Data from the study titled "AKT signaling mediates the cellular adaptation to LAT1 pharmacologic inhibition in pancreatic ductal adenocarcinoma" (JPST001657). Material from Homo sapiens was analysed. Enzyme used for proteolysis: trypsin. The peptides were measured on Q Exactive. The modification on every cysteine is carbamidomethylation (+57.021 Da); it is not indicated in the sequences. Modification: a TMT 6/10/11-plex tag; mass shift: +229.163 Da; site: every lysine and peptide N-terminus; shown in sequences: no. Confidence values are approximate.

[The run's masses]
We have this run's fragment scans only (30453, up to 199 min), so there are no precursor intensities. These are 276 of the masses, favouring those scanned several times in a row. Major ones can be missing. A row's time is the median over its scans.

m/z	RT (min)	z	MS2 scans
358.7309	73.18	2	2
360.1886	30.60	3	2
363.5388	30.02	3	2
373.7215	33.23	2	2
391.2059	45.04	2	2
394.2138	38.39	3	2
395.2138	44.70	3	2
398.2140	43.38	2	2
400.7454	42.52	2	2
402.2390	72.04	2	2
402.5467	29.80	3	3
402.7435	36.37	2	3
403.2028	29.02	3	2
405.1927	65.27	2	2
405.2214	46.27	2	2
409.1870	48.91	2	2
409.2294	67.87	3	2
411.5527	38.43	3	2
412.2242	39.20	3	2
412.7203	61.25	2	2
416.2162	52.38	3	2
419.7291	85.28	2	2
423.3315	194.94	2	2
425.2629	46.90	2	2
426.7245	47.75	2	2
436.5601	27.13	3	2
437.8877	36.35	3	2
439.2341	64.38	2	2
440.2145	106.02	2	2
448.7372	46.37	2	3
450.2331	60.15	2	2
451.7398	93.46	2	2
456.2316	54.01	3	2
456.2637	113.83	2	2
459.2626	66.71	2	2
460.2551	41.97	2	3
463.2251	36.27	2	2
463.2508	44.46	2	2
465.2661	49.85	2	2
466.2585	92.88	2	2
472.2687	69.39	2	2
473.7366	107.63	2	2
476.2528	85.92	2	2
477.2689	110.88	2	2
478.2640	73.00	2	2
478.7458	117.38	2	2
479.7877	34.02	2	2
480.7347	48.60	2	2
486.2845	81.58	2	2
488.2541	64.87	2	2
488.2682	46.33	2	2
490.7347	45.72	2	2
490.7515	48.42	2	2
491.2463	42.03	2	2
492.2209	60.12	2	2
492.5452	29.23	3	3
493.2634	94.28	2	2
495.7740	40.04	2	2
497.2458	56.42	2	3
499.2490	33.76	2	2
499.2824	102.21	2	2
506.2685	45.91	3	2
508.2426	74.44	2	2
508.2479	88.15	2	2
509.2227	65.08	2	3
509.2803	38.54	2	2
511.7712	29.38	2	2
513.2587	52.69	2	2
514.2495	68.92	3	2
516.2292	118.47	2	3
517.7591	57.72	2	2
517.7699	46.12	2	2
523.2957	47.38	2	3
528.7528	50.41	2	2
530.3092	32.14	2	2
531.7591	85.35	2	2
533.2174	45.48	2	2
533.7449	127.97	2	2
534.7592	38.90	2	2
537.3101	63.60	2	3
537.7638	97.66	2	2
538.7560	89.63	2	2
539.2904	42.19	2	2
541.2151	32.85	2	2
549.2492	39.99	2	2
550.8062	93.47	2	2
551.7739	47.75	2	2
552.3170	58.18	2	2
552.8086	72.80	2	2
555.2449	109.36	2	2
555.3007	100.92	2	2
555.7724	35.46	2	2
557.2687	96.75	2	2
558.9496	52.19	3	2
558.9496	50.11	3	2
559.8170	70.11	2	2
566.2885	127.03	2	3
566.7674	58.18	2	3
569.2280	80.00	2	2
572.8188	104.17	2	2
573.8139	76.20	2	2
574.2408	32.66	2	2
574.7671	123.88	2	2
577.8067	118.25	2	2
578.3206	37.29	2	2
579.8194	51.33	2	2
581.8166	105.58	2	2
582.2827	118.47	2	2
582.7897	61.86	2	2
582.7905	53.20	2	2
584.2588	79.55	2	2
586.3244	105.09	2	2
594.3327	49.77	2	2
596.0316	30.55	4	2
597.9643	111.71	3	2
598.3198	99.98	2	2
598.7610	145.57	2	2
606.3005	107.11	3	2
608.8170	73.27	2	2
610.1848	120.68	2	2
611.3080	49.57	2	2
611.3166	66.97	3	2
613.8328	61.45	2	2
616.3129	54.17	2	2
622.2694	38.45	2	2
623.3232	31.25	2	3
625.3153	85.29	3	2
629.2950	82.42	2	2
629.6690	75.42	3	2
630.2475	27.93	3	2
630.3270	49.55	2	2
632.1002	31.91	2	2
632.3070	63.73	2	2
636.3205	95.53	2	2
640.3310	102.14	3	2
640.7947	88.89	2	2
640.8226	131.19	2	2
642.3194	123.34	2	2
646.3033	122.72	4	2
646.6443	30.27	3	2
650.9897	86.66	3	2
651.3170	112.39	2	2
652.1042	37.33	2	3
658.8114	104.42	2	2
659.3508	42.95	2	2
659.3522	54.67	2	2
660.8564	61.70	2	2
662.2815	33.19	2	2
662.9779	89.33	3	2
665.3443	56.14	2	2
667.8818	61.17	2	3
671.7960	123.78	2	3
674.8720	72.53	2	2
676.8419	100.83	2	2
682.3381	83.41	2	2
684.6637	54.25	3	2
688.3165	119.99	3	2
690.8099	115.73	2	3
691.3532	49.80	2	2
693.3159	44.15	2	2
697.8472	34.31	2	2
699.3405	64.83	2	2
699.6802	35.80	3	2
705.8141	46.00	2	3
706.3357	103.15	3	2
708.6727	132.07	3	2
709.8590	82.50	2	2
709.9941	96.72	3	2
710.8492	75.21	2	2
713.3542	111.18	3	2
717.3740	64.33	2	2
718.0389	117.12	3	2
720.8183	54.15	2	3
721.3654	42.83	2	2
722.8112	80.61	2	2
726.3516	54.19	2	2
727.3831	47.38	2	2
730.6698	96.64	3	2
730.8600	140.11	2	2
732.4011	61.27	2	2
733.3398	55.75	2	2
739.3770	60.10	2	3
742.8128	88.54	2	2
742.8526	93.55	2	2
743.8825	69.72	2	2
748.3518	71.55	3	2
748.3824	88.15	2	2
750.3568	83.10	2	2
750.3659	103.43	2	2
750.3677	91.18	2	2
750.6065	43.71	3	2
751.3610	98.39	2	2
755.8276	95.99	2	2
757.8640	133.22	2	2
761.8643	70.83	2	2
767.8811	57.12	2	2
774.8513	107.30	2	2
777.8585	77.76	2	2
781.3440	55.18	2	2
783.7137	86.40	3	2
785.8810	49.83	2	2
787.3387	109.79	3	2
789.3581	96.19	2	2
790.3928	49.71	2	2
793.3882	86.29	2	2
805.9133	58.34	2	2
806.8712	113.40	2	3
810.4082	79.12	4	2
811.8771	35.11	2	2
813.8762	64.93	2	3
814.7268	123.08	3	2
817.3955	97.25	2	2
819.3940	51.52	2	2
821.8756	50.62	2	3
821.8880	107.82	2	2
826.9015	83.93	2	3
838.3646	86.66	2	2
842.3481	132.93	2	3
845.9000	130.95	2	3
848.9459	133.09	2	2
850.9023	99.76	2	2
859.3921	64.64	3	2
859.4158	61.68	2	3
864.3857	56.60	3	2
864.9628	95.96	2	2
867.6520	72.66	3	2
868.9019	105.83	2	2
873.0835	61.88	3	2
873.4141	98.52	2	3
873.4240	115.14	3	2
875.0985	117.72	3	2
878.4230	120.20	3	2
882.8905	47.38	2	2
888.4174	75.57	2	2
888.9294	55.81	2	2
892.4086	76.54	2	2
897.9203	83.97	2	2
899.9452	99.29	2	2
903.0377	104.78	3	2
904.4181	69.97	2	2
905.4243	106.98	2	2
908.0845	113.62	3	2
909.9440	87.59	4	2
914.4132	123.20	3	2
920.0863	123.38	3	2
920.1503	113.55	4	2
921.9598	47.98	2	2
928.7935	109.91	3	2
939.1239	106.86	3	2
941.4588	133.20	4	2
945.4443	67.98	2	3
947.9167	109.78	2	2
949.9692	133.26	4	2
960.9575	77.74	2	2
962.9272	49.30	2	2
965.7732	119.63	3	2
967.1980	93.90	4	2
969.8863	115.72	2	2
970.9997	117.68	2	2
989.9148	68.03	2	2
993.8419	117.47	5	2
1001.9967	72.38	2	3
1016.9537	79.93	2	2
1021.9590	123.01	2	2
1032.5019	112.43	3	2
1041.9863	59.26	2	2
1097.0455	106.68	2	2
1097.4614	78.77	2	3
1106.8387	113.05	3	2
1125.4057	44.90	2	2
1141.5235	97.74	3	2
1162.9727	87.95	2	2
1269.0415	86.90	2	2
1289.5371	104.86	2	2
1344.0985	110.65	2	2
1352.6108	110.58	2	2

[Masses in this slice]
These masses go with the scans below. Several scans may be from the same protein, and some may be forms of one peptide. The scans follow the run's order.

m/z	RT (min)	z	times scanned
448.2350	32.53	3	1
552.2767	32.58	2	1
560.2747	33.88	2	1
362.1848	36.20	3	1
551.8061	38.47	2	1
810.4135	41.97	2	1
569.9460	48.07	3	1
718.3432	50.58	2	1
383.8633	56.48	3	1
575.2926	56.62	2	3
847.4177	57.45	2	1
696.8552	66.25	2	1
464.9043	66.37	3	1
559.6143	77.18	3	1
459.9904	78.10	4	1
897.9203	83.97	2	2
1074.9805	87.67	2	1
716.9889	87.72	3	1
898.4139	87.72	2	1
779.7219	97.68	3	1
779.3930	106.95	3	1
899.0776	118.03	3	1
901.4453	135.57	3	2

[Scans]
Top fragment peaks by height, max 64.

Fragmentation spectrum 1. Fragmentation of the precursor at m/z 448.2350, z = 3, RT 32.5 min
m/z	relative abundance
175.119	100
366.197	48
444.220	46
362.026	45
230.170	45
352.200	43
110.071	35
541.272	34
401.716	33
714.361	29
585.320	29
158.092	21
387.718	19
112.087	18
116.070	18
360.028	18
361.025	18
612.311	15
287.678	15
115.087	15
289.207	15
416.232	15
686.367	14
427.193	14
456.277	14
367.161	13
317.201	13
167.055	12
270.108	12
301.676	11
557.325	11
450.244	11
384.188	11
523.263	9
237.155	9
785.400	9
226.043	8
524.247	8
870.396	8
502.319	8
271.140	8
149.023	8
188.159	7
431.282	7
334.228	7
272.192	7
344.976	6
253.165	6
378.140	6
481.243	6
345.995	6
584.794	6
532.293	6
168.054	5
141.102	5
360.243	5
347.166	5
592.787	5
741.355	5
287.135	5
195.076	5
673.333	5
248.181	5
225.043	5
Ranking:
#1 SREEAPPGDR [99%]
Protein: NAD-dependent protein deacetylase sirtuin-7 (SIRT7, Q9NRC8)
Marked peaks:
- y1, 175.119
- y3, 347.166
- y4, 444.220
- y5, 541.272
- y5 2+, 271.140
- y6, 612.311
- y7, 741.355
- y8, 870.396
- b1, 317.201
- b2 2+, 237.155
- b3 2+, 301.676
- b4 2+, 366.197
- b5 2+, 401.716
- b6 2+, 450.244
- b9 2+, 584.794
- y1-NH3, 158.092
- y4-NH3, 427.193
- y5-H2O, 523.263
- y5-NH3, 524.247
- b2-NH3, 456.277
- b3-NH3, 585.320
- b4-NH3, 714.361
- b5-NH3, 785.400
- a1, 289.207
- PGD internal, 270.108
- PPGD internal, 367.161
- imm(R-NH3), 112.087
- cleaved tag, 230.170

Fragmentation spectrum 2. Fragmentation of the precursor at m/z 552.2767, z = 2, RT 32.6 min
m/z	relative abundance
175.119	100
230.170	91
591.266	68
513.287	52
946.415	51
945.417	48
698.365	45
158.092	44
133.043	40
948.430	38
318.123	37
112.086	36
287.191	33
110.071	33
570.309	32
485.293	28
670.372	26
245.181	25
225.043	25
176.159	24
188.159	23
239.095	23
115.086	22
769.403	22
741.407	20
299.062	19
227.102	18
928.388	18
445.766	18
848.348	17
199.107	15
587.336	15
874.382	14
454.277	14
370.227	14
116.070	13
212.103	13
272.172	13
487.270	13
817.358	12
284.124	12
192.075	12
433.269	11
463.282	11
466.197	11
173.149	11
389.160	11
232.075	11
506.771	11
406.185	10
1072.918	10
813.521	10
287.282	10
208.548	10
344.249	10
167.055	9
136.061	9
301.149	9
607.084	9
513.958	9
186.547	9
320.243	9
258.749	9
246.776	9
Ranking:
#1 GPEGQACR [99%]
Protein: Unconventional myosin-XVIIIa (MYO18A, Q92614)
Marked peaks:
- y1, 175.119
- y3, 406.185
- y5, 591.266
- y7, 817.358
- b1, 287.191
- b3, 513.287
- b4, 570.309
- b5, 698.365
- b6, 769.403
- y1-NH3, 158.092
- y2-NH3, 318.123
- y3-NH3, 389.160
- a3, 485.293
- a5, 670.372
- a6, 741.407
- PEG internal, 284.124
- imm(R-NH3), 112.086
- imm(C(cam)), 133.043
- cleaved tag, 230.170

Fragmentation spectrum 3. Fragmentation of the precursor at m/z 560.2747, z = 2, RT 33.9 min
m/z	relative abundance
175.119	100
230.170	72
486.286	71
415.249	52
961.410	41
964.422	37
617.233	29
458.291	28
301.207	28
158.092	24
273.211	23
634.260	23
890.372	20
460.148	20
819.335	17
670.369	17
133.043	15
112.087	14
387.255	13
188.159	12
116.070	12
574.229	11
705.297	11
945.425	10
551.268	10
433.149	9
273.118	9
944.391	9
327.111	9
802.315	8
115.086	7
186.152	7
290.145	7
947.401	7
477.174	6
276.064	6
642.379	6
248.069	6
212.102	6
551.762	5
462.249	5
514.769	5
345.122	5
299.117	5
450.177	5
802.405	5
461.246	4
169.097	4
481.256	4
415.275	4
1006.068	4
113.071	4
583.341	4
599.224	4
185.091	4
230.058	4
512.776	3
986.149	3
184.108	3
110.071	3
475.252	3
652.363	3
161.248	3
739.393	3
Ranking:
#1 ANAPSCDR [99%]
Protein: Unconventional myosin-XVIIIa (MYO18A, Q92614)
Marked peaks:
- y1, 175.119
- y2, 290.145
- y3, 450.177
- y5, 634.260
- y6, 705.297
- y7, 819.335
- b1, 301.207
- b2, 415.249
- b3, 486.286
- b4, 583.341
- b5, 670.369
- b7, 945.425
- y1-NH3, 158.092
- y2-NH3, 273.118
- y3-NH3, 433.149
- y5-NH3, 617.233
- y7-NH3, 802.315
- b5-H2O, 652.363
- a1, 273.211
- a2, 387.255
- a3, 458.291
- a5, 642.379
- prec-H2O 2+, 551.268
- prec-NH3 2+, 551.762
- AP internal, 169.097
- PS internal, 185.091
- SC-H2O internal, 230.058
- SC internal, 248.069
- CD internal, 276.064
- PSC-H2O internal, 327.111
- PSC internal, 345.122
- PSCD internal, 460.148
- imm(R-NH3), 112.087
- imm(C(cam)), 133.043
- cleaved tag, 230.170

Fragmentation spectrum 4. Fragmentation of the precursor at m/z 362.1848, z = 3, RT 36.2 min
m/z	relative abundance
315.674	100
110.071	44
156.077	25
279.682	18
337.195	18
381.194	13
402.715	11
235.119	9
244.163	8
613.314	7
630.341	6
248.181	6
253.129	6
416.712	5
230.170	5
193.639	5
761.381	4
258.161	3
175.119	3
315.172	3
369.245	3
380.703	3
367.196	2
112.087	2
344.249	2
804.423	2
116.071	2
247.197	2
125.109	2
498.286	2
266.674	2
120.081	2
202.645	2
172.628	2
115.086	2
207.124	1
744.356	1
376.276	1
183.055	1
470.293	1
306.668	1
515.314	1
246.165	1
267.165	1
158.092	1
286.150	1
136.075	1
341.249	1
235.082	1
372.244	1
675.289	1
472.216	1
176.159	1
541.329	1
Ranking:
#1 REDMAPH [99%]
Protein: Unconventional myosin-XVIIIa (MYO18A, Q92614)
Marked peaks:
- y1, 156.077
- y2, 253.129
- b1 2+, 193.639
- b2, 515.314
- b2 2+, 258.161
- b3, 630.341
- b3 2+, 315.674
- b4, 761.381
- b4 2+, 381.194
- b5 2+, 416.712
- y2-H2O, 235.119
- b2-NH3, 498.286
- b3-NH3, 613.314
- b3-H2O 2+, 306.668
- b4-NH3, 744.356
- imm(H), 110.071
- imm(R-NH3), 112.087
- cleaved tag, 230.170

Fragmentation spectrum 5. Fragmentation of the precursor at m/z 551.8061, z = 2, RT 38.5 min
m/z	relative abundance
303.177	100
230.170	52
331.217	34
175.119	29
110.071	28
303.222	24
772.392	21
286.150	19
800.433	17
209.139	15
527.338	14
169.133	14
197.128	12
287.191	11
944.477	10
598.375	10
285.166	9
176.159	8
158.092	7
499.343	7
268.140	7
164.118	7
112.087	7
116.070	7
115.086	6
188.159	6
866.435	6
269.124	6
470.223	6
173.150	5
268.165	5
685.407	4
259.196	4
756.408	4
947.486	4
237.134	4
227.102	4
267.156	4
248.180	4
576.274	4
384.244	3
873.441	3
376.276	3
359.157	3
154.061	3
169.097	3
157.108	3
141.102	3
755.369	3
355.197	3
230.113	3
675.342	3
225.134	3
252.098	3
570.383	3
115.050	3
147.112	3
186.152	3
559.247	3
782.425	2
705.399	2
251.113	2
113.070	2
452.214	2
Ranking:
#1 TPVASDQR [99%]
Protein: Proliferation marker protein Ki-67 (MKI67, P46013)
Marked peaks:
- y1, 175.119
- y2, 303.177
- y5, 576.274
- y6, 675.342
- y7, 772.392
- b1, 331.217
- b3, 527.338
- b4, 598.375
- b5, 685.407
- b6, 800.433
- y1-H2O, 157.108
- y1-NH3, 158.092
- y2-H2O, 285.166
- y2-NH3, 286.150
- y5-NH3, 559.247
- y7-NH3, 755.369
- b6-H2O, 782.425
- a1, 303.222
- a3, 499.343
- a4, 570.383
- PV-CO internal, 169.133
- PV internal, 197.128
- PVA internal, 268.165
- PVAS internal, 355.197
- PVASD internal, 470.223
- imm(R-NH3), 112.087
- cleaved tag, 230.170

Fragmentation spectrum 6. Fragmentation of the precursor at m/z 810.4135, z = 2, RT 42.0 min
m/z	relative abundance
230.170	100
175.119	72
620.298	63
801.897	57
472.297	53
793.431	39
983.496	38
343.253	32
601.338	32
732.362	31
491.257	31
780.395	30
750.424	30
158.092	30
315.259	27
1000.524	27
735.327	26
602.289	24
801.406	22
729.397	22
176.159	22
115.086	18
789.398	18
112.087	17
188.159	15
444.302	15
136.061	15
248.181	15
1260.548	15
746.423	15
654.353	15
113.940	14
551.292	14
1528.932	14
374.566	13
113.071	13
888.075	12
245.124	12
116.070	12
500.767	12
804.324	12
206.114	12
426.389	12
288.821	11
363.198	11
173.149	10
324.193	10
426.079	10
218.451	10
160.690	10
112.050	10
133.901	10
Ranking:
#1 LEEQRDEQTSR [99%]
Protein: Unconventional myosin-XVIIIa (MYO18A, Q92614)
Marked peaks:
- y1, 175.119
- y3, 363.198
- y4, 491.257
- y5, 620.298
- y6, 735.327
- b1, 343.253
- b2, 472.297
- b3, 601.338
- b4, 729.397
- b6, 1000.524
- b6 2+, 500.767
- y1-NH3, 158.092
- y2-NH3, 245.124
- y5-H2O, 602.289
- y10-NH3, 1260.548
- b6-NH3, 983.496
- a1, 315.259
- a2, 444.302
- prec-H2O 2+, 801.406
- prec-NH3 2+, 801.897
- imm(R-NH3), 112.087
- cleaved tag, 230.170

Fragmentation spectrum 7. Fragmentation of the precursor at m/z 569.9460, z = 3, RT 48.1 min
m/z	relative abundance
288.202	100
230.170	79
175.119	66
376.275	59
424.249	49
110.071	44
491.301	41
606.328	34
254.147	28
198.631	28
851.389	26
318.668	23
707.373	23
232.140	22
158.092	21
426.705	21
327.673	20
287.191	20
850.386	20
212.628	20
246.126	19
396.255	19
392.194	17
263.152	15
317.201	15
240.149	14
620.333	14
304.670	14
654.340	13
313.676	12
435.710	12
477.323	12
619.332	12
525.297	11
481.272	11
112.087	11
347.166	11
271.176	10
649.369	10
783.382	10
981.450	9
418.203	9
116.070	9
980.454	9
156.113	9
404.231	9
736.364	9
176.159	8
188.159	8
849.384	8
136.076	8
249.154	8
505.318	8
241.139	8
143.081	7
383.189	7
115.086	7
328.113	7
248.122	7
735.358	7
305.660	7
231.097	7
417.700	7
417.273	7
Ranking:
#1 GHTEESMTDDK [99%]
Protein: Proliferation marker protein Ki-67 (MKI67, P46013)
Marked peaks:
- y1, 376.275
- y2, 491.301
- y3, 606.328
- y4, 707.373
- b1, 287.191
- b2, 424.249
- b2 2+, 212.628
- b3, 525.297
- b3 2+, 263.152
- b4, 654.340
- b4 2+, 327.673
- b5, 783.382
- b5 2+, 392.194
- b6 2+, 435.710
- b3-H2O 2+, 254.147
- b4-H2O 2+, 318.668
- b5-H2O 2+, 383.189
- b6-H2O 2+, 426.705
- a2, 396.255
- TE internal, 231.097
- imm(H), 110.071
- cleaved tag, 230.170

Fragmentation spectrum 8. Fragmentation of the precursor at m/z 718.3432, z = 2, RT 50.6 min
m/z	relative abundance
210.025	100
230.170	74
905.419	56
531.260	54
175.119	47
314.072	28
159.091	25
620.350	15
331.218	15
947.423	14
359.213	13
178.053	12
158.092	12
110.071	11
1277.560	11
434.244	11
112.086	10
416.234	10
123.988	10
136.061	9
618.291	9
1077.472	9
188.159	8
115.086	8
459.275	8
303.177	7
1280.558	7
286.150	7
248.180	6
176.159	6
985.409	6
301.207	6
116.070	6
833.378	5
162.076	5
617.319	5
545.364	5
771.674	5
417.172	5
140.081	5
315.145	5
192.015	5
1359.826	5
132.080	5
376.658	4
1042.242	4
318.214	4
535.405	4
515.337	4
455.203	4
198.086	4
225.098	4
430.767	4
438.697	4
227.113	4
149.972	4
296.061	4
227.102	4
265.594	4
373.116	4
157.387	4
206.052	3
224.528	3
Ranking:
#1 EGN(deam)SSQNWQR [99%]
Protein: Glucocorticoid receptor (NR3C1, P04150)
Marked peaks:
- y1, 175.119
- y2, 303.177
- y7, 905.419
- y9, 1077.472
- b1, 359.213
- b2, 416.234
- b3, 531.260
- b4, 618.291
- b6, 833.378
- b7, 947.423
- y1-NH3, 158.092
- y2-NH3, 286.150
- a1, 331.218
- SSQN internal, 417.172
- imm(R-NH3), 112.086
- imm(W), 159.091
- cleaved tag, 230.170

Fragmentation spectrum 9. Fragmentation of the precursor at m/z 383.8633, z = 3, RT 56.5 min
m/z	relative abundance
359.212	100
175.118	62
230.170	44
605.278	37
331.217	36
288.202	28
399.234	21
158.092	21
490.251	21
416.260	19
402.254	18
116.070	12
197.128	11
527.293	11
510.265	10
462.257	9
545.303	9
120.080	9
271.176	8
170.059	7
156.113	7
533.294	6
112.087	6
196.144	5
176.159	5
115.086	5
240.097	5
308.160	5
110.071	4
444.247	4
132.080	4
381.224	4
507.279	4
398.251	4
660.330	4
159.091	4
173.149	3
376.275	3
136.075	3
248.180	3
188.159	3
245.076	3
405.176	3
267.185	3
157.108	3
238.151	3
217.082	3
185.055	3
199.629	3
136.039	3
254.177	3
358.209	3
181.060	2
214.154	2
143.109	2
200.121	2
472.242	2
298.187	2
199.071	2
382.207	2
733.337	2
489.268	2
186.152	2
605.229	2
Ranking:
#1 EMDEQIR [99%]
Protein: Isoform 2 of Tropomyosin alpha-3 chain (TPM3, P06753-2) (or a close relative)
Marked peaks:
- y1, 175.118
- y2, 288.202
- y3, 416.260
- y4, 545.303
- y5, 660.330
- b1, 359.212
- b2, 490.251
- b3, 605.278
- y1-H2O, 157.108
- y1-NH3, 158.092
- y2-NH3, 271.176
- y3-H2O, 398.251
- y3-NH3, 399.234
- y3-NH3 2+, 200.121
- y4-H2O, 527.293
- b2-H2O, 472.242
- a1, 331.217
- a2, 462.257
- DE-CO internal, 217.082
- DE internal, 245.076
- imm(R-NH3), 112.087
- cleaved tag, 230.170

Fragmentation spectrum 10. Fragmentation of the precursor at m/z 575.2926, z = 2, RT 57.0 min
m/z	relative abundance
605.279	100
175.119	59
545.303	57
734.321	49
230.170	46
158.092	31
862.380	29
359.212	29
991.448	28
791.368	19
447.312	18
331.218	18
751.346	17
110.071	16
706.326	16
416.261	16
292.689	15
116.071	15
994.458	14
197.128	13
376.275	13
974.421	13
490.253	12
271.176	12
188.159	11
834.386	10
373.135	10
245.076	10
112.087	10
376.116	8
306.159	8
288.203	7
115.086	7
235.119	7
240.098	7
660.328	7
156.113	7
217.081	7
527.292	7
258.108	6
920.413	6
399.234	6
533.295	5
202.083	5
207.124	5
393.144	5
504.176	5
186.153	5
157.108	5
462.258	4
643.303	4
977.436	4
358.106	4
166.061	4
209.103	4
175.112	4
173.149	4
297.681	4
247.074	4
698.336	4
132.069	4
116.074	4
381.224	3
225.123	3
Same neutral mass as scan 9, in a different charge state. The peaks in common include scan 9's b1, b2, b3, y1, y2, y3, y4 and y5.
Ranking:
#1 EMDEQIR [99%]
Protein: Isoform 2 of Tropomyosin alpha-3 chain (TPM3, P06753-2) (or a close relative)
Marked peaks:
- y1, 175.119
- y2, 288.203
- y3, 416.261
- y4, 545.303
- y5, 660.328
- y6, 791.368
- b1, 359.212
- b2, 490.253
- b3, 605.279
- b4, 734.321
- b5, 862.380
- y1-H2O, 157.108
- y1-NH3, 158.092
- y2-NH3, 271.176
- y3-NH3, 399.234
- y4-H2O, 527.292
- y5-NH3, 643.303
- a1, 331.218
- a2, 462.258
- a4, 706.326
- a5, 834.386
- DE-CO internal, 217.081
- EQ-H2O internal, 240.098
- DE internal, 245.076
- MD internal, 247.074
- EQ internal, 258.108
- MDE-H2O internal, 358.106
- DEQ internal, 373.135
- MDE internal, 376.116
- MDEQ internal, 504.176
- imm(R-NH3), 112.087
- cleaved tag, 230.170

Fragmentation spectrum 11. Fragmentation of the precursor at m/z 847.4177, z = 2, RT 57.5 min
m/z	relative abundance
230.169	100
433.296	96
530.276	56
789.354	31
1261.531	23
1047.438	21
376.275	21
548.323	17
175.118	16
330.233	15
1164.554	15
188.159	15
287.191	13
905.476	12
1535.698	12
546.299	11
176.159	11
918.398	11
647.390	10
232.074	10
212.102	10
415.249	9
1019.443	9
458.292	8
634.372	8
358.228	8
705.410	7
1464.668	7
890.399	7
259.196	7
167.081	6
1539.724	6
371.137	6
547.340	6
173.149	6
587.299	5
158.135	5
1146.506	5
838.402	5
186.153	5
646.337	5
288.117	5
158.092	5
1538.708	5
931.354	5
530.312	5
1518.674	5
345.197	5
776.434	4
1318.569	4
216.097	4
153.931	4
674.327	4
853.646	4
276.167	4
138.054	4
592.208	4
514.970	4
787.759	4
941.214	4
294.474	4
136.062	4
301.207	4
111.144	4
Ranking:
#1 GAGDGSDEEVDGK [99%]
Protein: Myosin-9 (MYH9, P35579)
Marked peaks:
- y1, 376.275
- y2, 433.296
- y3, 548.323
- y4, 647.390
- y5, 776.434
- y6, 905.476
- y9, 1164.554
- b1, 287.191
- b2, 358.228
- b3, 415.249
- b4, 530.276
- b5, 587.299
- b6, 674.327
- b7, 789.354
- b8, 918.398
- b9, 1047.438
- b10, 1146.506
- b11, 1261.531
- y3-H2O, 530.312
- a1, 259.196
- a2, 330.233
- a6, 646.337
- a8, 890.399
- a9, 1019.443
- prec-H2O 2+, 838.402
- cleaved tag, 230.169

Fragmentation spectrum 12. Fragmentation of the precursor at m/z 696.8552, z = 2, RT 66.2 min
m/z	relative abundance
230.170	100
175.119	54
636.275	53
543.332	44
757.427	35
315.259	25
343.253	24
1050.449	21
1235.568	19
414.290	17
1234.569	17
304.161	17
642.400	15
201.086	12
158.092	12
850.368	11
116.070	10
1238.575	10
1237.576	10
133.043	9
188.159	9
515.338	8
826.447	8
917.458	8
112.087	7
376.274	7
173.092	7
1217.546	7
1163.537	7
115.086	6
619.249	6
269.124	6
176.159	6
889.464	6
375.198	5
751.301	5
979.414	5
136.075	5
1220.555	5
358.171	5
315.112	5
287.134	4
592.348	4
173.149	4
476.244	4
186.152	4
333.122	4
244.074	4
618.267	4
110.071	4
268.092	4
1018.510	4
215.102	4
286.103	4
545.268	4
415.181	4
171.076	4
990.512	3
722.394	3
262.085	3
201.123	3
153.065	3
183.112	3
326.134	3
Ranking:
#1 IAEVDCTAER [99%]
Protein: Thioredoxin domain-containing protein 5 (TXNDC5, Q8NBS9)
Marked peaks:
- y1, 175.119
- y2, 304.161
- y3, 375.198
- y4, 476.244
- y5, 636.275
- y6, 751.301
- y7, 850.368
- y8, 979.414
- y9, 1050.449
- b1, 343.253
- b2, 414.290
- b3, 543.332
- b4, 642.400
- b5, 757.427
- b6, 917.458
- b7, 1018.510
- y1-NH3, 158.092
- y2-NH3, 287.134
- y3-NH3, 358.171
- y5-H2O, 618.267
- y5-NH3, 619.249
- a1, 315.259
- a3, 515.338
- a6, 889.464
- a7, 990.512
- TA internal, 173.092
- AE internal, 201.086
- VD internal, 215.102
- CT-H2O internal, 244.074
- CT internal, 262.085
- CTA-H2O internal, 315.112
- CTA internal, 333.122
- AEVD internal, 415.181
- imm(R-NH3), 112.087
- imm(C(cam)), 133.043
- cleaved tag, 230.170

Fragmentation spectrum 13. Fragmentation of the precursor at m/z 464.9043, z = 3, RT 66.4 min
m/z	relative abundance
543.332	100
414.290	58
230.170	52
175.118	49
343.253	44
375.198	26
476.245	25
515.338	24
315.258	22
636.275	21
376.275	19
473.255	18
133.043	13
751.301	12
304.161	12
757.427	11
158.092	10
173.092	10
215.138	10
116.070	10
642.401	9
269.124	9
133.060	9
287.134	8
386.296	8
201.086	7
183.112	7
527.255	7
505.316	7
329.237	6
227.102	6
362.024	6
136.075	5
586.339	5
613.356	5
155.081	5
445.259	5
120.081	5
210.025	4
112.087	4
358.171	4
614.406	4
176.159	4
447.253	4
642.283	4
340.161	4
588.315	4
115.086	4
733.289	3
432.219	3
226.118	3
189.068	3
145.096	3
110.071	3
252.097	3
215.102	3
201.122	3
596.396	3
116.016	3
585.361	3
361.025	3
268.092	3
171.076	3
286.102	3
The same neutral mass as scan 12, at another charge and at about the same time. Recurring here: that scan's b4, b5, y1, y2, y3, y4, y5 and y6.
Ranking:
#1 IAEVDCTAER [99%]
Protein: Thioredoxin domain-containing protein 5 (TXNDC5, Q8NBS9)
Marked peaks:
- y1, 175.118
- y2, 304.161
- y3, 375.198
- y4, 476.245
- y5, 636.275
- y6, 751.301
- b1, 343.253
- b2, 414.290
- b3, 543.332
- b4, 642.401
- b5, 757.427
- y1-NH3, 158.092
- y2-NH3, 287.134
- y3-NH3, 358.171
- y6-H2O, 733.289
- a1, 315.258
- a2, 386.296
- a3, 515.338
- a4, 614.406
- TA-CO internal, 145.096
- TA-H2O internal, 155.081
- TA internal, 173.092
- AE internal, 201.086
- VD internal, 215.102
- imm(R-NH3), 112.087
- imm(C(cam)), 133.043
- cleaved tag, 230.170

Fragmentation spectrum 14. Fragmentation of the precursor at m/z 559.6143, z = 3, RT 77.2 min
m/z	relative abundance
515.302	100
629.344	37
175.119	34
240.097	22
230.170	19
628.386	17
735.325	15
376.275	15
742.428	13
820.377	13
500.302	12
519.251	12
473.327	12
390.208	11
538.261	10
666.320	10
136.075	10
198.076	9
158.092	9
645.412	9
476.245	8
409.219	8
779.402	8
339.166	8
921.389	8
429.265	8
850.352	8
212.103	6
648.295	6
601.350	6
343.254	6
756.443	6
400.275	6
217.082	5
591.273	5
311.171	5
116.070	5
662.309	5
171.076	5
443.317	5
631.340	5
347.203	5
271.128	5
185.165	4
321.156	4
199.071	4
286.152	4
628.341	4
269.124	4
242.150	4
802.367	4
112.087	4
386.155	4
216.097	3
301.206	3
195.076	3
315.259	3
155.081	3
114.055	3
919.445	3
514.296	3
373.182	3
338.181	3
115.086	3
Ranking:
#1 LGDLQADSEESQR [99%]
Protein: Unconventional myosin-XVIIIa (MYO18A, Q92614)
Marked peaks:
- y1, 175.119
- y3, 390.208
- y4, 519.251
- y5, 648.295
- y6, 735.325
- y7, 850.352
- y8, 921.389
- b1, 343.254
- b2, 400.275
- b3, 515.302
- b4, 628.386
- b5, 756.443
- y1-NH3, 158.092
- y2-NH3, 286.152
- y3-NH3, 373.182
- a1, 315.259
- SE-H2O internal, 199.071
- SQ internal, 216.097
- SE internal, 217.082
- LQ internal, 242.150
- imm(R-NH3), 112.087
- cleaved tag, 230.170

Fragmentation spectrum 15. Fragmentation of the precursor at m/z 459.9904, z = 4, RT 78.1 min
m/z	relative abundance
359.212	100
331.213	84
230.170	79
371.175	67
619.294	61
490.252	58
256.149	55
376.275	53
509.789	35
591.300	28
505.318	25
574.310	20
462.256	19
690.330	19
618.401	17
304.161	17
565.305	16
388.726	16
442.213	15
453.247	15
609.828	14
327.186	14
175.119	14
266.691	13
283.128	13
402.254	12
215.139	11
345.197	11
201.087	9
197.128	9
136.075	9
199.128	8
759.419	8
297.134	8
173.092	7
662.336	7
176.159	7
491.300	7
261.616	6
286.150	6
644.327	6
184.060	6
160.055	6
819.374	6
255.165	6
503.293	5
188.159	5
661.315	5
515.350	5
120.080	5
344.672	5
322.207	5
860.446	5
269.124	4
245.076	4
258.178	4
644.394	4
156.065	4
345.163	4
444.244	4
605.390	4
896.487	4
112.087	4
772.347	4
Ranking:
#1 EMEAELEDERK [99%]
Protein: Myosin-9 (MYH9, P35579)
Marked peaks:
- y1, 376.275
- y2 2+, 266.691
- y3 2+, 331.213
- y4 2+, 388.726
- y5 2+, 453.247
- y6 2+, 509.789
- y7 2+, 574.310
- y8 2+, 609.828
- b1, 359.212
- b2, 490.252
- b3, 619.294
- b4, 690.330
- b5, 819.374
- y2-NH3, 515.350
- y2-NH3 2+, 258.178
- y3-NH3, 644.394
- y3-H2O 2+, 322.207
- y4-NH3, 759.419
- y5-H2O 2+, 444.244
- y7-H2O 2+, 565.305
- a2, 462.256
- a3, 591.300
- a4, 662.336
- EA-CO internal, 173.092
- EA internal, 201.087
- ED internal, 245.076
- ER internal, 286.150
- imm(R-NH3), 112.087
- cleaved tag, 230.170

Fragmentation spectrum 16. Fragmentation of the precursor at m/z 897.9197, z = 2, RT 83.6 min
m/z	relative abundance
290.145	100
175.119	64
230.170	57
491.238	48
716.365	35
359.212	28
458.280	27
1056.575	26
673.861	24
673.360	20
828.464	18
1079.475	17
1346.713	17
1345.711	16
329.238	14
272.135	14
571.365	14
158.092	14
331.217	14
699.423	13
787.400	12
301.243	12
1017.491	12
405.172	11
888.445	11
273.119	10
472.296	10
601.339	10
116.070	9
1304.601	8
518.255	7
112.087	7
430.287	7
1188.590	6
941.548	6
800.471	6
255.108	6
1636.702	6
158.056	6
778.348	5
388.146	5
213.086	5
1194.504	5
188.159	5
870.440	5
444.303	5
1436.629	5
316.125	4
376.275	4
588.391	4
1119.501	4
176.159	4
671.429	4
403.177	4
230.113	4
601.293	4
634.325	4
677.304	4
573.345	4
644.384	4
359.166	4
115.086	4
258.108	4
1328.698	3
Ranking:
#1 ELEDATETADAMNR [99%]
Protein: Myosin-9 (MYH9, P35579)
Marked peaks:
- y1, 175.119
- y4, 491.238
- y6, 677.304
- y7, 778.348
- y10, 1079.475
- y11, 1194.504
- y13, 1436.629
- b1, 359.212
- b2, 472.296
- b3, 601.339
- b4, 716.365
- b5, 787.400
- b6, 888.445
- b7, 1017.491
- b10, 1304.601
- y1-NH3, 158.092
- y2-NH3, 272.135
- y3-NH3, 403.177
- b6-H2O, 870.440
- a1, 331.217
- a2, 444.303
- a3, 573.345
- ADA internal, 258.108
- imm(R-NH3), 112.087
- cleaved tag, 230.170

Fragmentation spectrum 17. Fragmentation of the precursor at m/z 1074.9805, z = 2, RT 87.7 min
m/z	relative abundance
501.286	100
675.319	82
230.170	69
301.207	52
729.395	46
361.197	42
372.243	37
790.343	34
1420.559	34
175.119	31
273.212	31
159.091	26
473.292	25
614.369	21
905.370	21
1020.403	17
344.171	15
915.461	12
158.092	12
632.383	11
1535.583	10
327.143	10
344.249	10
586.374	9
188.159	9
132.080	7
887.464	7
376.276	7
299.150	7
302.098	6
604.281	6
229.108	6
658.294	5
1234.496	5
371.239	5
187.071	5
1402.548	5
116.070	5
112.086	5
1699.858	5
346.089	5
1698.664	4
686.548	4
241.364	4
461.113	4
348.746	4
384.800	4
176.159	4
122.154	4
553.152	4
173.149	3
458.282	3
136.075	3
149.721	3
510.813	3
Ranking:
#1 AAEIN(deam)GEVDDDDAGGEWR [99%]
Protein: Unconventional myosin-XVIIIa (MYO18A, Q92614)
Marked peaks:
- y1, 175.119
- y2, 361.197
- y5, 604.281
- y6, 675.319
- y7, 790.343
- y8, 905.370
- y9, 1020.403
- y11, 1234.496
- y13, 1420.559
- y14, 1535.583
- b1, 301.207
- b2, 372.243
- b3, 501.286
- b4, 614.369
- b5, 729.395
- b7, 915.461
- y1-NH3, 158.092
- y2-NH3, 344.171
- y6-NH3, 658.294
- y13-H2O, 1402.548
- a1, 273.212
- a2, 344.249
- a3, 473.292
- a4, 586.374
- a7, 887.464
- GE internal, 187.071
- N(deam)GE internal, 302.098
- DDD internal, 346.089
- DDDD internal, 461.113
- imm(R-NH3), 112.086
- imm(W), 159.091
- cleaved tag, 230.170

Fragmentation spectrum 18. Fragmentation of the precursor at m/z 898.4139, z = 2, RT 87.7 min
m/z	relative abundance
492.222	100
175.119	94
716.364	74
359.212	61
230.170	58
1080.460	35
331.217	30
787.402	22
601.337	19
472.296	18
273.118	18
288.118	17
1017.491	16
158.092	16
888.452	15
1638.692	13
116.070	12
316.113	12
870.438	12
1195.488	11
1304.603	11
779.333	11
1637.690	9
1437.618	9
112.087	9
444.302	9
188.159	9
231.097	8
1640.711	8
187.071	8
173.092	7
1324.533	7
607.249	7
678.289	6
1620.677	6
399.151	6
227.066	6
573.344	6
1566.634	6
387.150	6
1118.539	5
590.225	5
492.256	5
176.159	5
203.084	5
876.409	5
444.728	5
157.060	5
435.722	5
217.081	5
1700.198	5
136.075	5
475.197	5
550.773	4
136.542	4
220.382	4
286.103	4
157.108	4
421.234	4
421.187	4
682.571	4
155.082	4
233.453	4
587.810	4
Against scan 16, this peptide measures about 0.99 Da heavier. Recurring here: that scan's b2, b3, b4, b5, b6, b7, b10 and y1. Moved by the same mass: scan 16's y4 to 492.222, y6 to 678.289, y7 to 779.333, y10 to 1080.460, y11 to 1195.488.
Ranking:
#1 ELEDATETADAMN(deam)R [99%]
Protein: Myosin-9 (MYH9, P35579)
Marked peaks:
- y1, 175.119
- y3, 421.187
- y4, 492.222
- y5, 607.249
- y6, 678.289
- y7, 779.333
- y10, 1080.460
- y11, 1195.488
- y12, 1324.533
- y13, 1437.618
- b1, 359.212
- b2, 472.296
- b3, 601.337
- b4, 716.364
- b5, 787.402
- b6, 888.452
- b7, 1017.491
- b8, 1118.539
- b10, 1304.603
- y1-H2O, 157.108
- y1-NH3, 158.092
- y2-NH3, 273.118
- y4-NH3, 475.197
- y5-NH3, 590.225
- b6-H2O, 870.438
- a1, 331.217
- a2, 444.302
- a3, 573.344
- AT-H2O internal, 155.082
- AT internal, 173.092
- DA internal, 187.071
- AM internal, 203.084
- TE internal, 231.097
- DAT internal, 288.118
- EDA internal, 316.113
- imm(R-NH3), 112.087
- cleaved tag, 230.170

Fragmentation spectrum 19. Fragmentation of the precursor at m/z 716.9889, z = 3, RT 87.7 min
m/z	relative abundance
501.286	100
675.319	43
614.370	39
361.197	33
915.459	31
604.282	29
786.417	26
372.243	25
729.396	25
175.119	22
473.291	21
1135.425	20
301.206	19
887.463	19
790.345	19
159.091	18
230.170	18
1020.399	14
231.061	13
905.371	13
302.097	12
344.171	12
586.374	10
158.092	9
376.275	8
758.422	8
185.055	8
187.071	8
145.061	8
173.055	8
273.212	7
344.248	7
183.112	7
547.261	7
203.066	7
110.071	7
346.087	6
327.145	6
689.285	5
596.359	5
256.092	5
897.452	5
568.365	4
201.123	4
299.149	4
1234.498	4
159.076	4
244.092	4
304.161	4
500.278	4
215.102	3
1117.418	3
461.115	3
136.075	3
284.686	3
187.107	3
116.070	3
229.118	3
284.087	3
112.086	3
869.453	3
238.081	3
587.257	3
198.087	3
Same neutral mass as scan 17, at another charge and at about the same time. Recurring here: scan 17's y1, y2, y5, y6, y7, y8, y9 and y11.
Ranking:
#1 AAEIN(deam)GEVDDDDAGGEWR [99%]
Protein: Unconventional myosin-XVIIIa (MYO18A, Q92614)
Marked peaks:
- y1, 175.119
- y2, 361.197
- y4, 547.261
- y5, 604.282
- y6, 675.319
- y7, 790.345
- y8, 905.371
- y9, 1020.399
- y10, 1135.425
- y11, 1234.498
- b1, 301.206
- b2, 372.243
- b3, 501.286
- b4, 614.370
- b5, 729.396
- b6, 786.417
- b7, 915.459
- y1-NH3, 158.092
- y2-NH3, 344.171
- y5-NH3, 587.257
- y10-H2O, 1117.418
- b4-H2O, 596.359
- b7-H2O, 897.452
- a1, 273.212
- a2, 344.248
- a3, 473.291
- a4, 586.374
- a6, 758.422
- a7, 887.463
- N(deam)G-CO internal, 145.061
- GE-CO internal, 159.076
- N(deam)G internal, 173.055
- GE internal, 187.071
- VD-CO internal, 187.107
- IN(deam)-CO internal, 201.123
- DD-CO internal, 203.066
- VD internal, 215.102
- IN(deam) internal, 229.118
- DD internal, 231.061
- DAG internal, 244.092
- N(deam)GE-H2O internal, 284.087
- N(deam)GE internal, 302.097
- DDD internal, 346.087
- DDDD internal, 461.115
- imm(R-NH3), 112.086
- imm(W), 159.091
- cleaved tag, 230.170

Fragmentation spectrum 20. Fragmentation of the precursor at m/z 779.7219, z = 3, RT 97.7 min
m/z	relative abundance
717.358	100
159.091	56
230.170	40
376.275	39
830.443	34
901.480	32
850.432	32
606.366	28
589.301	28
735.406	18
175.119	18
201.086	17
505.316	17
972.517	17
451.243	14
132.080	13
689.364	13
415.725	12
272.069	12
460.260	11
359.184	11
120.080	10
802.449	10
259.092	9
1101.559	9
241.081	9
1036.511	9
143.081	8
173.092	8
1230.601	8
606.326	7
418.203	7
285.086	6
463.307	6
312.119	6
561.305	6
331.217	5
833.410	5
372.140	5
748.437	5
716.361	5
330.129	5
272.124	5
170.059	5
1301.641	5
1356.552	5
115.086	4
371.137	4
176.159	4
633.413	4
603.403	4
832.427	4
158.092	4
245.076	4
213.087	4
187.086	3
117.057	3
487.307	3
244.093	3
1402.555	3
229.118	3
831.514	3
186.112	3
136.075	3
Ranking:
#1 TEEQIAAEEAWN(deam)ETEK [99%]
Protein: Unconventional myosin-XVIIIa (MYO18A, Q92614)
Marked peaks:
- y1, 376.275
- y2, 505.316
- y3, 606.366
- y4, 735.406
- y5, 850.432
- y6, 1036.511
- b1, 331.217
- b2, 460.260
- b3, 589.301
- b4, 717.358
- b5, 830.443
- b6, 901.480
- b7, 972.517
- b8, 1101.559
- b9, 1230.601
- b10, 1301.641
- y2-H2O, 487.307
- y5-H2O, 832.427
- y5-NH3, 833.410
- a3, 561.305
- a4, 689.364
- a5, 802.449
- AA-CO internal, 115.086
- AA internal, 143.081
- AE-CO internal, 173.092
- AE internal, 201.086
- EE-H2O internal, 241.081
- N(deam)E internal, 245.076
- EE internal, 259.092
- AAE internal, 272.124
- AEE-H2O internal, 312.119
- AEE internal, 330.129
- imm(W), 159.091
- cleaved tag, 230.170

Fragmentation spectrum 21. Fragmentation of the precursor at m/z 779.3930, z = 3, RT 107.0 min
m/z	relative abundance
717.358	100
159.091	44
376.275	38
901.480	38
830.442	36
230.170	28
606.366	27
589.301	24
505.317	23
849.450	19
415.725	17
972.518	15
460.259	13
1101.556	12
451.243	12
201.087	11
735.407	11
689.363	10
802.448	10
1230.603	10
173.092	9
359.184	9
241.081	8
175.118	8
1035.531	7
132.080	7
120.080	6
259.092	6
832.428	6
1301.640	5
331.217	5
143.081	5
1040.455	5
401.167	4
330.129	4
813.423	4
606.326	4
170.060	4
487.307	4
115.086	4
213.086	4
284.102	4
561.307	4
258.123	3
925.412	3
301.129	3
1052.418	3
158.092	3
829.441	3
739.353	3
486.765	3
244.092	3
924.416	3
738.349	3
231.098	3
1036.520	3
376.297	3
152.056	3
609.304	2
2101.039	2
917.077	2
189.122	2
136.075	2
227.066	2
Relative to scan 20, this peptide measures about 0.99 Da lighter. The peaks in common include scan 20's b7, b8, b9, b10, y1, y2, y3 and y4. Moved by the same mass: that scan's y5 to 849.450, y6 to 1035.531.
Ranking:
#1 TEEQIAAEEAWNETEK [99%]
Protein: Unconventional myosin-XVIIIa (MYO18A, Q92614)
Marked peaks:
- y1, 376.275
- y2, 505.317
- y3, 606.366
- y4, 735.407
- y5, 849.450
- y6, 1035.531
- b1, 331.217
- b2, 460.259
- b3, 589.301
- b4, 717.358
- b5, 830.442
- b6, 901.480
- b7, 972.518
- b8, 1101.556
- b9, 1230.603
- b10, 1301.640
- y2-H2O, 487.307
- y5-NH3, 832.428
- y8-H2O 2+, 609.304
- b5-NH3, 813.423
- a3, 561.307
- a4, 689.363
- a5, 802.448
- AA-CO internal, 115.086
- AA internal, 143.081
- AE-CO internal, 173.092
- AE internal, 201.087
- ET-H2O internal, 213.086
- ET internal, 231.098
- EE-H2O internal, 241.081
- NE internal, 244.092
- AW internal, 258.123
- EE internal, 259.092
- WN internal, 301.129
- AEE internal, 330.129
- AAEE internal, 401.167
- imm(W), 159.091
- cleaved tag, 230.170

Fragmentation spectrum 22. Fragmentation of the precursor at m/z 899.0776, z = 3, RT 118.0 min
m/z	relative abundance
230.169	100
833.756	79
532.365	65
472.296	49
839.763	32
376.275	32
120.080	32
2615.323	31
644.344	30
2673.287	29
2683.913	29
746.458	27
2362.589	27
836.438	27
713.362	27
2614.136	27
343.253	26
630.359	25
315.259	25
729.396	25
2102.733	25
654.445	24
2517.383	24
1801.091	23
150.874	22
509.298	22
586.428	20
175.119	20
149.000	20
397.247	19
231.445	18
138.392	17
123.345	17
Ranking:
#1 LEGDS(ph)DVDS(ph)ELEDRVDGVK [99%]
Protein: Unconventional myosin-XVIIIa (MYO18A, Q92614)
Marked peaks:
- y1, 376.275
- y3, 532.365
- y5, 746.458
- y7 2+, 509.298
- y9 2+, 630.359
- b1, 343.253
- b2, 472.296
- b4, 644.344
- y11-H3PO4 2+, 729.396
- y13-H3PO4 2+, 836.438
- b5-H3PO4, 713.362
- a1, 315.259
- cleaved tag, 230.169

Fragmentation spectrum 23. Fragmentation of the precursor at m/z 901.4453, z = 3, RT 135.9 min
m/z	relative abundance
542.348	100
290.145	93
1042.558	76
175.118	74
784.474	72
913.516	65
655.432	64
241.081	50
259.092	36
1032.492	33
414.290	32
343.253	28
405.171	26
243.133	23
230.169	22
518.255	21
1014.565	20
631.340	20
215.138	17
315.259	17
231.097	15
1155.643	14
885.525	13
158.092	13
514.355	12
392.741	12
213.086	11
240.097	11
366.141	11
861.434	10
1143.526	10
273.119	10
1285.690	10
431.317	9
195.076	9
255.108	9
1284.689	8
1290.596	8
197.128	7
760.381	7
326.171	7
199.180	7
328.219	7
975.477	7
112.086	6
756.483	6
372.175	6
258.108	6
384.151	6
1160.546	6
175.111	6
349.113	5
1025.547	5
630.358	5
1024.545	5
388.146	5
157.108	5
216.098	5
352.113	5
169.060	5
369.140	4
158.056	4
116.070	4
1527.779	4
Ranking:
#1 IAQLEEELEEEQGNTELIN(deam)DR [99%]
Protein: Myosin-9 (MYH9, P35579)
Marked peaks:
- y1, 175.118
- y2, 290.145
- y3, 405.171
- y4, 518.255
- y5, 631.340
- y6, 760.381
- y7, 861.434
- y8, 975.477
- y9, 1032.492
- y10, 1160.546
- b1, 343.253
- b2, 414.290
- b3, 542.348
- b4, 655.432
- b5, 784.474
- b6, 913.516
- b7, 1042.558
- b8, 1155.643
- b9, 1284.689
- y1-H2O, 157.108
- y1-NH3, 158.092
- y2-NH3, 273.119
- y3-NH3, 388.146
- y10-NH3, 1143.526
- b7-H2O, 1024.545
- a1, 315.259
- a3, 514.355
- a5, 756.483
- a6, 885.525
- a7, 1014.565
- TE-H2O internal, 213.086
- LE-CO internal, 215.138
- NT internal, 216.098
- TE internal, 231.097
- EQ-H2O internal, 240.097
- EE-H2O internal, 241.081
- LE internal, 243.133
- EQ internal, 258.108
- EE internal, 259.092
- LEE internal, 372.175
- imm(R-NH3), 112.086
- cleaved tag, 230.169
- b7-H2O 13C, 1025.547
- b9 13C, 1285.690

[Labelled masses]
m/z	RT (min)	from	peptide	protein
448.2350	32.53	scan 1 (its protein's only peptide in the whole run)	SREEAPPGDR	SIRT7 (rests on one peptide)
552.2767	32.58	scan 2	GPEGQACR	MYO18A
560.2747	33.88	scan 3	ANAPSCDR	MYO18A
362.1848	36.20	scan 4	REDMAPH	MYO18A
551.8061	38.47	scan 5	TPVASDQR	MKI67
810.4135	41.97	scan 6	LEEQRDEQTSR	MYO18A
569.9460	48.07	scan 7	GHTEESMTDDK	MKI67
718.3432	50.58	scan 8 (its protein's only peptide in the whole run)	EGN(deam)SSQNWQR	NR3C1 (rests on one peptide)
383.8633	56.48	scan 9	EMDEQIR	TPM3 (or a close relative)
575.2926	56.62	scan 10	EMDEQIR	TPM3 (or a close relative)
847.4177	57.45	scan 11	GAGDGSDEEVDGK	MYH9
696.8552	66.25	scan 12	IAEVDCTAER	TXNDC5
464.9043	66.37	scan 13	IAEVDCTAER	TXNDC5
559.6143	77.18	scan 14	LGDLQADSEESQR	MYO18A
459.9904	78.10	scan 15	EMEAELEDERK	MYH9
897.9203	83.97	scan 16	ELEDATETADAMNR	MYH9
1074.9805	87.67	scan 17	AAEIN(deam)GEVDDDDAGGEWR	MYO18A
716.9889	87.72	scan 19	AAEIN(deam)GEVDDDDAGGEWR	MYO18A
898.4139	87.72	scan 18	ELEDATETADAMN(deam)R	MYH9
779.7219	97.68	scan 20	TEEQIAAEEAWN(deam)ETEK	MYO18A
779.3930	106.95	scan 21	TEEQIAAEEAWNETEK	MYO18A
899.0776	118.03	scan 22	LEGDS(ph)DVDS(ph)ELEDRVDGVK	MYO18A
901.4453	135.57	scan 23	IAQLEEELEEEQGNTELIN(deam)DR	MYH9

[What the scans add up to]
- Scans 2, 3, 4, 6, 14, 17, 19, 20, 21 and 22: 8 peptides of Unconventional myosin-XVIIIa (MYO18A, Q92614). These scans cover residues 244-251, 336-351, 399-406, 467-473, 1180-1190, 1355-1372, 1411-1423 and 1966-1984 of its 2054 residues.
- Scans 5 and 7: 2 peptides of Proliferation marker protein Ki-67 (MKI67, P46013). These scans cover residues 588-595 and 1965-1975 of its 3256 residues.
- Scans 11, 15, 16, 18 and 23: 4 peptides of Myosin-9 (MYH9, P35579). These scans cover residues 1593-1603, 1731-1751, 1899-1912 and 1938-1950 of its 1960 residues.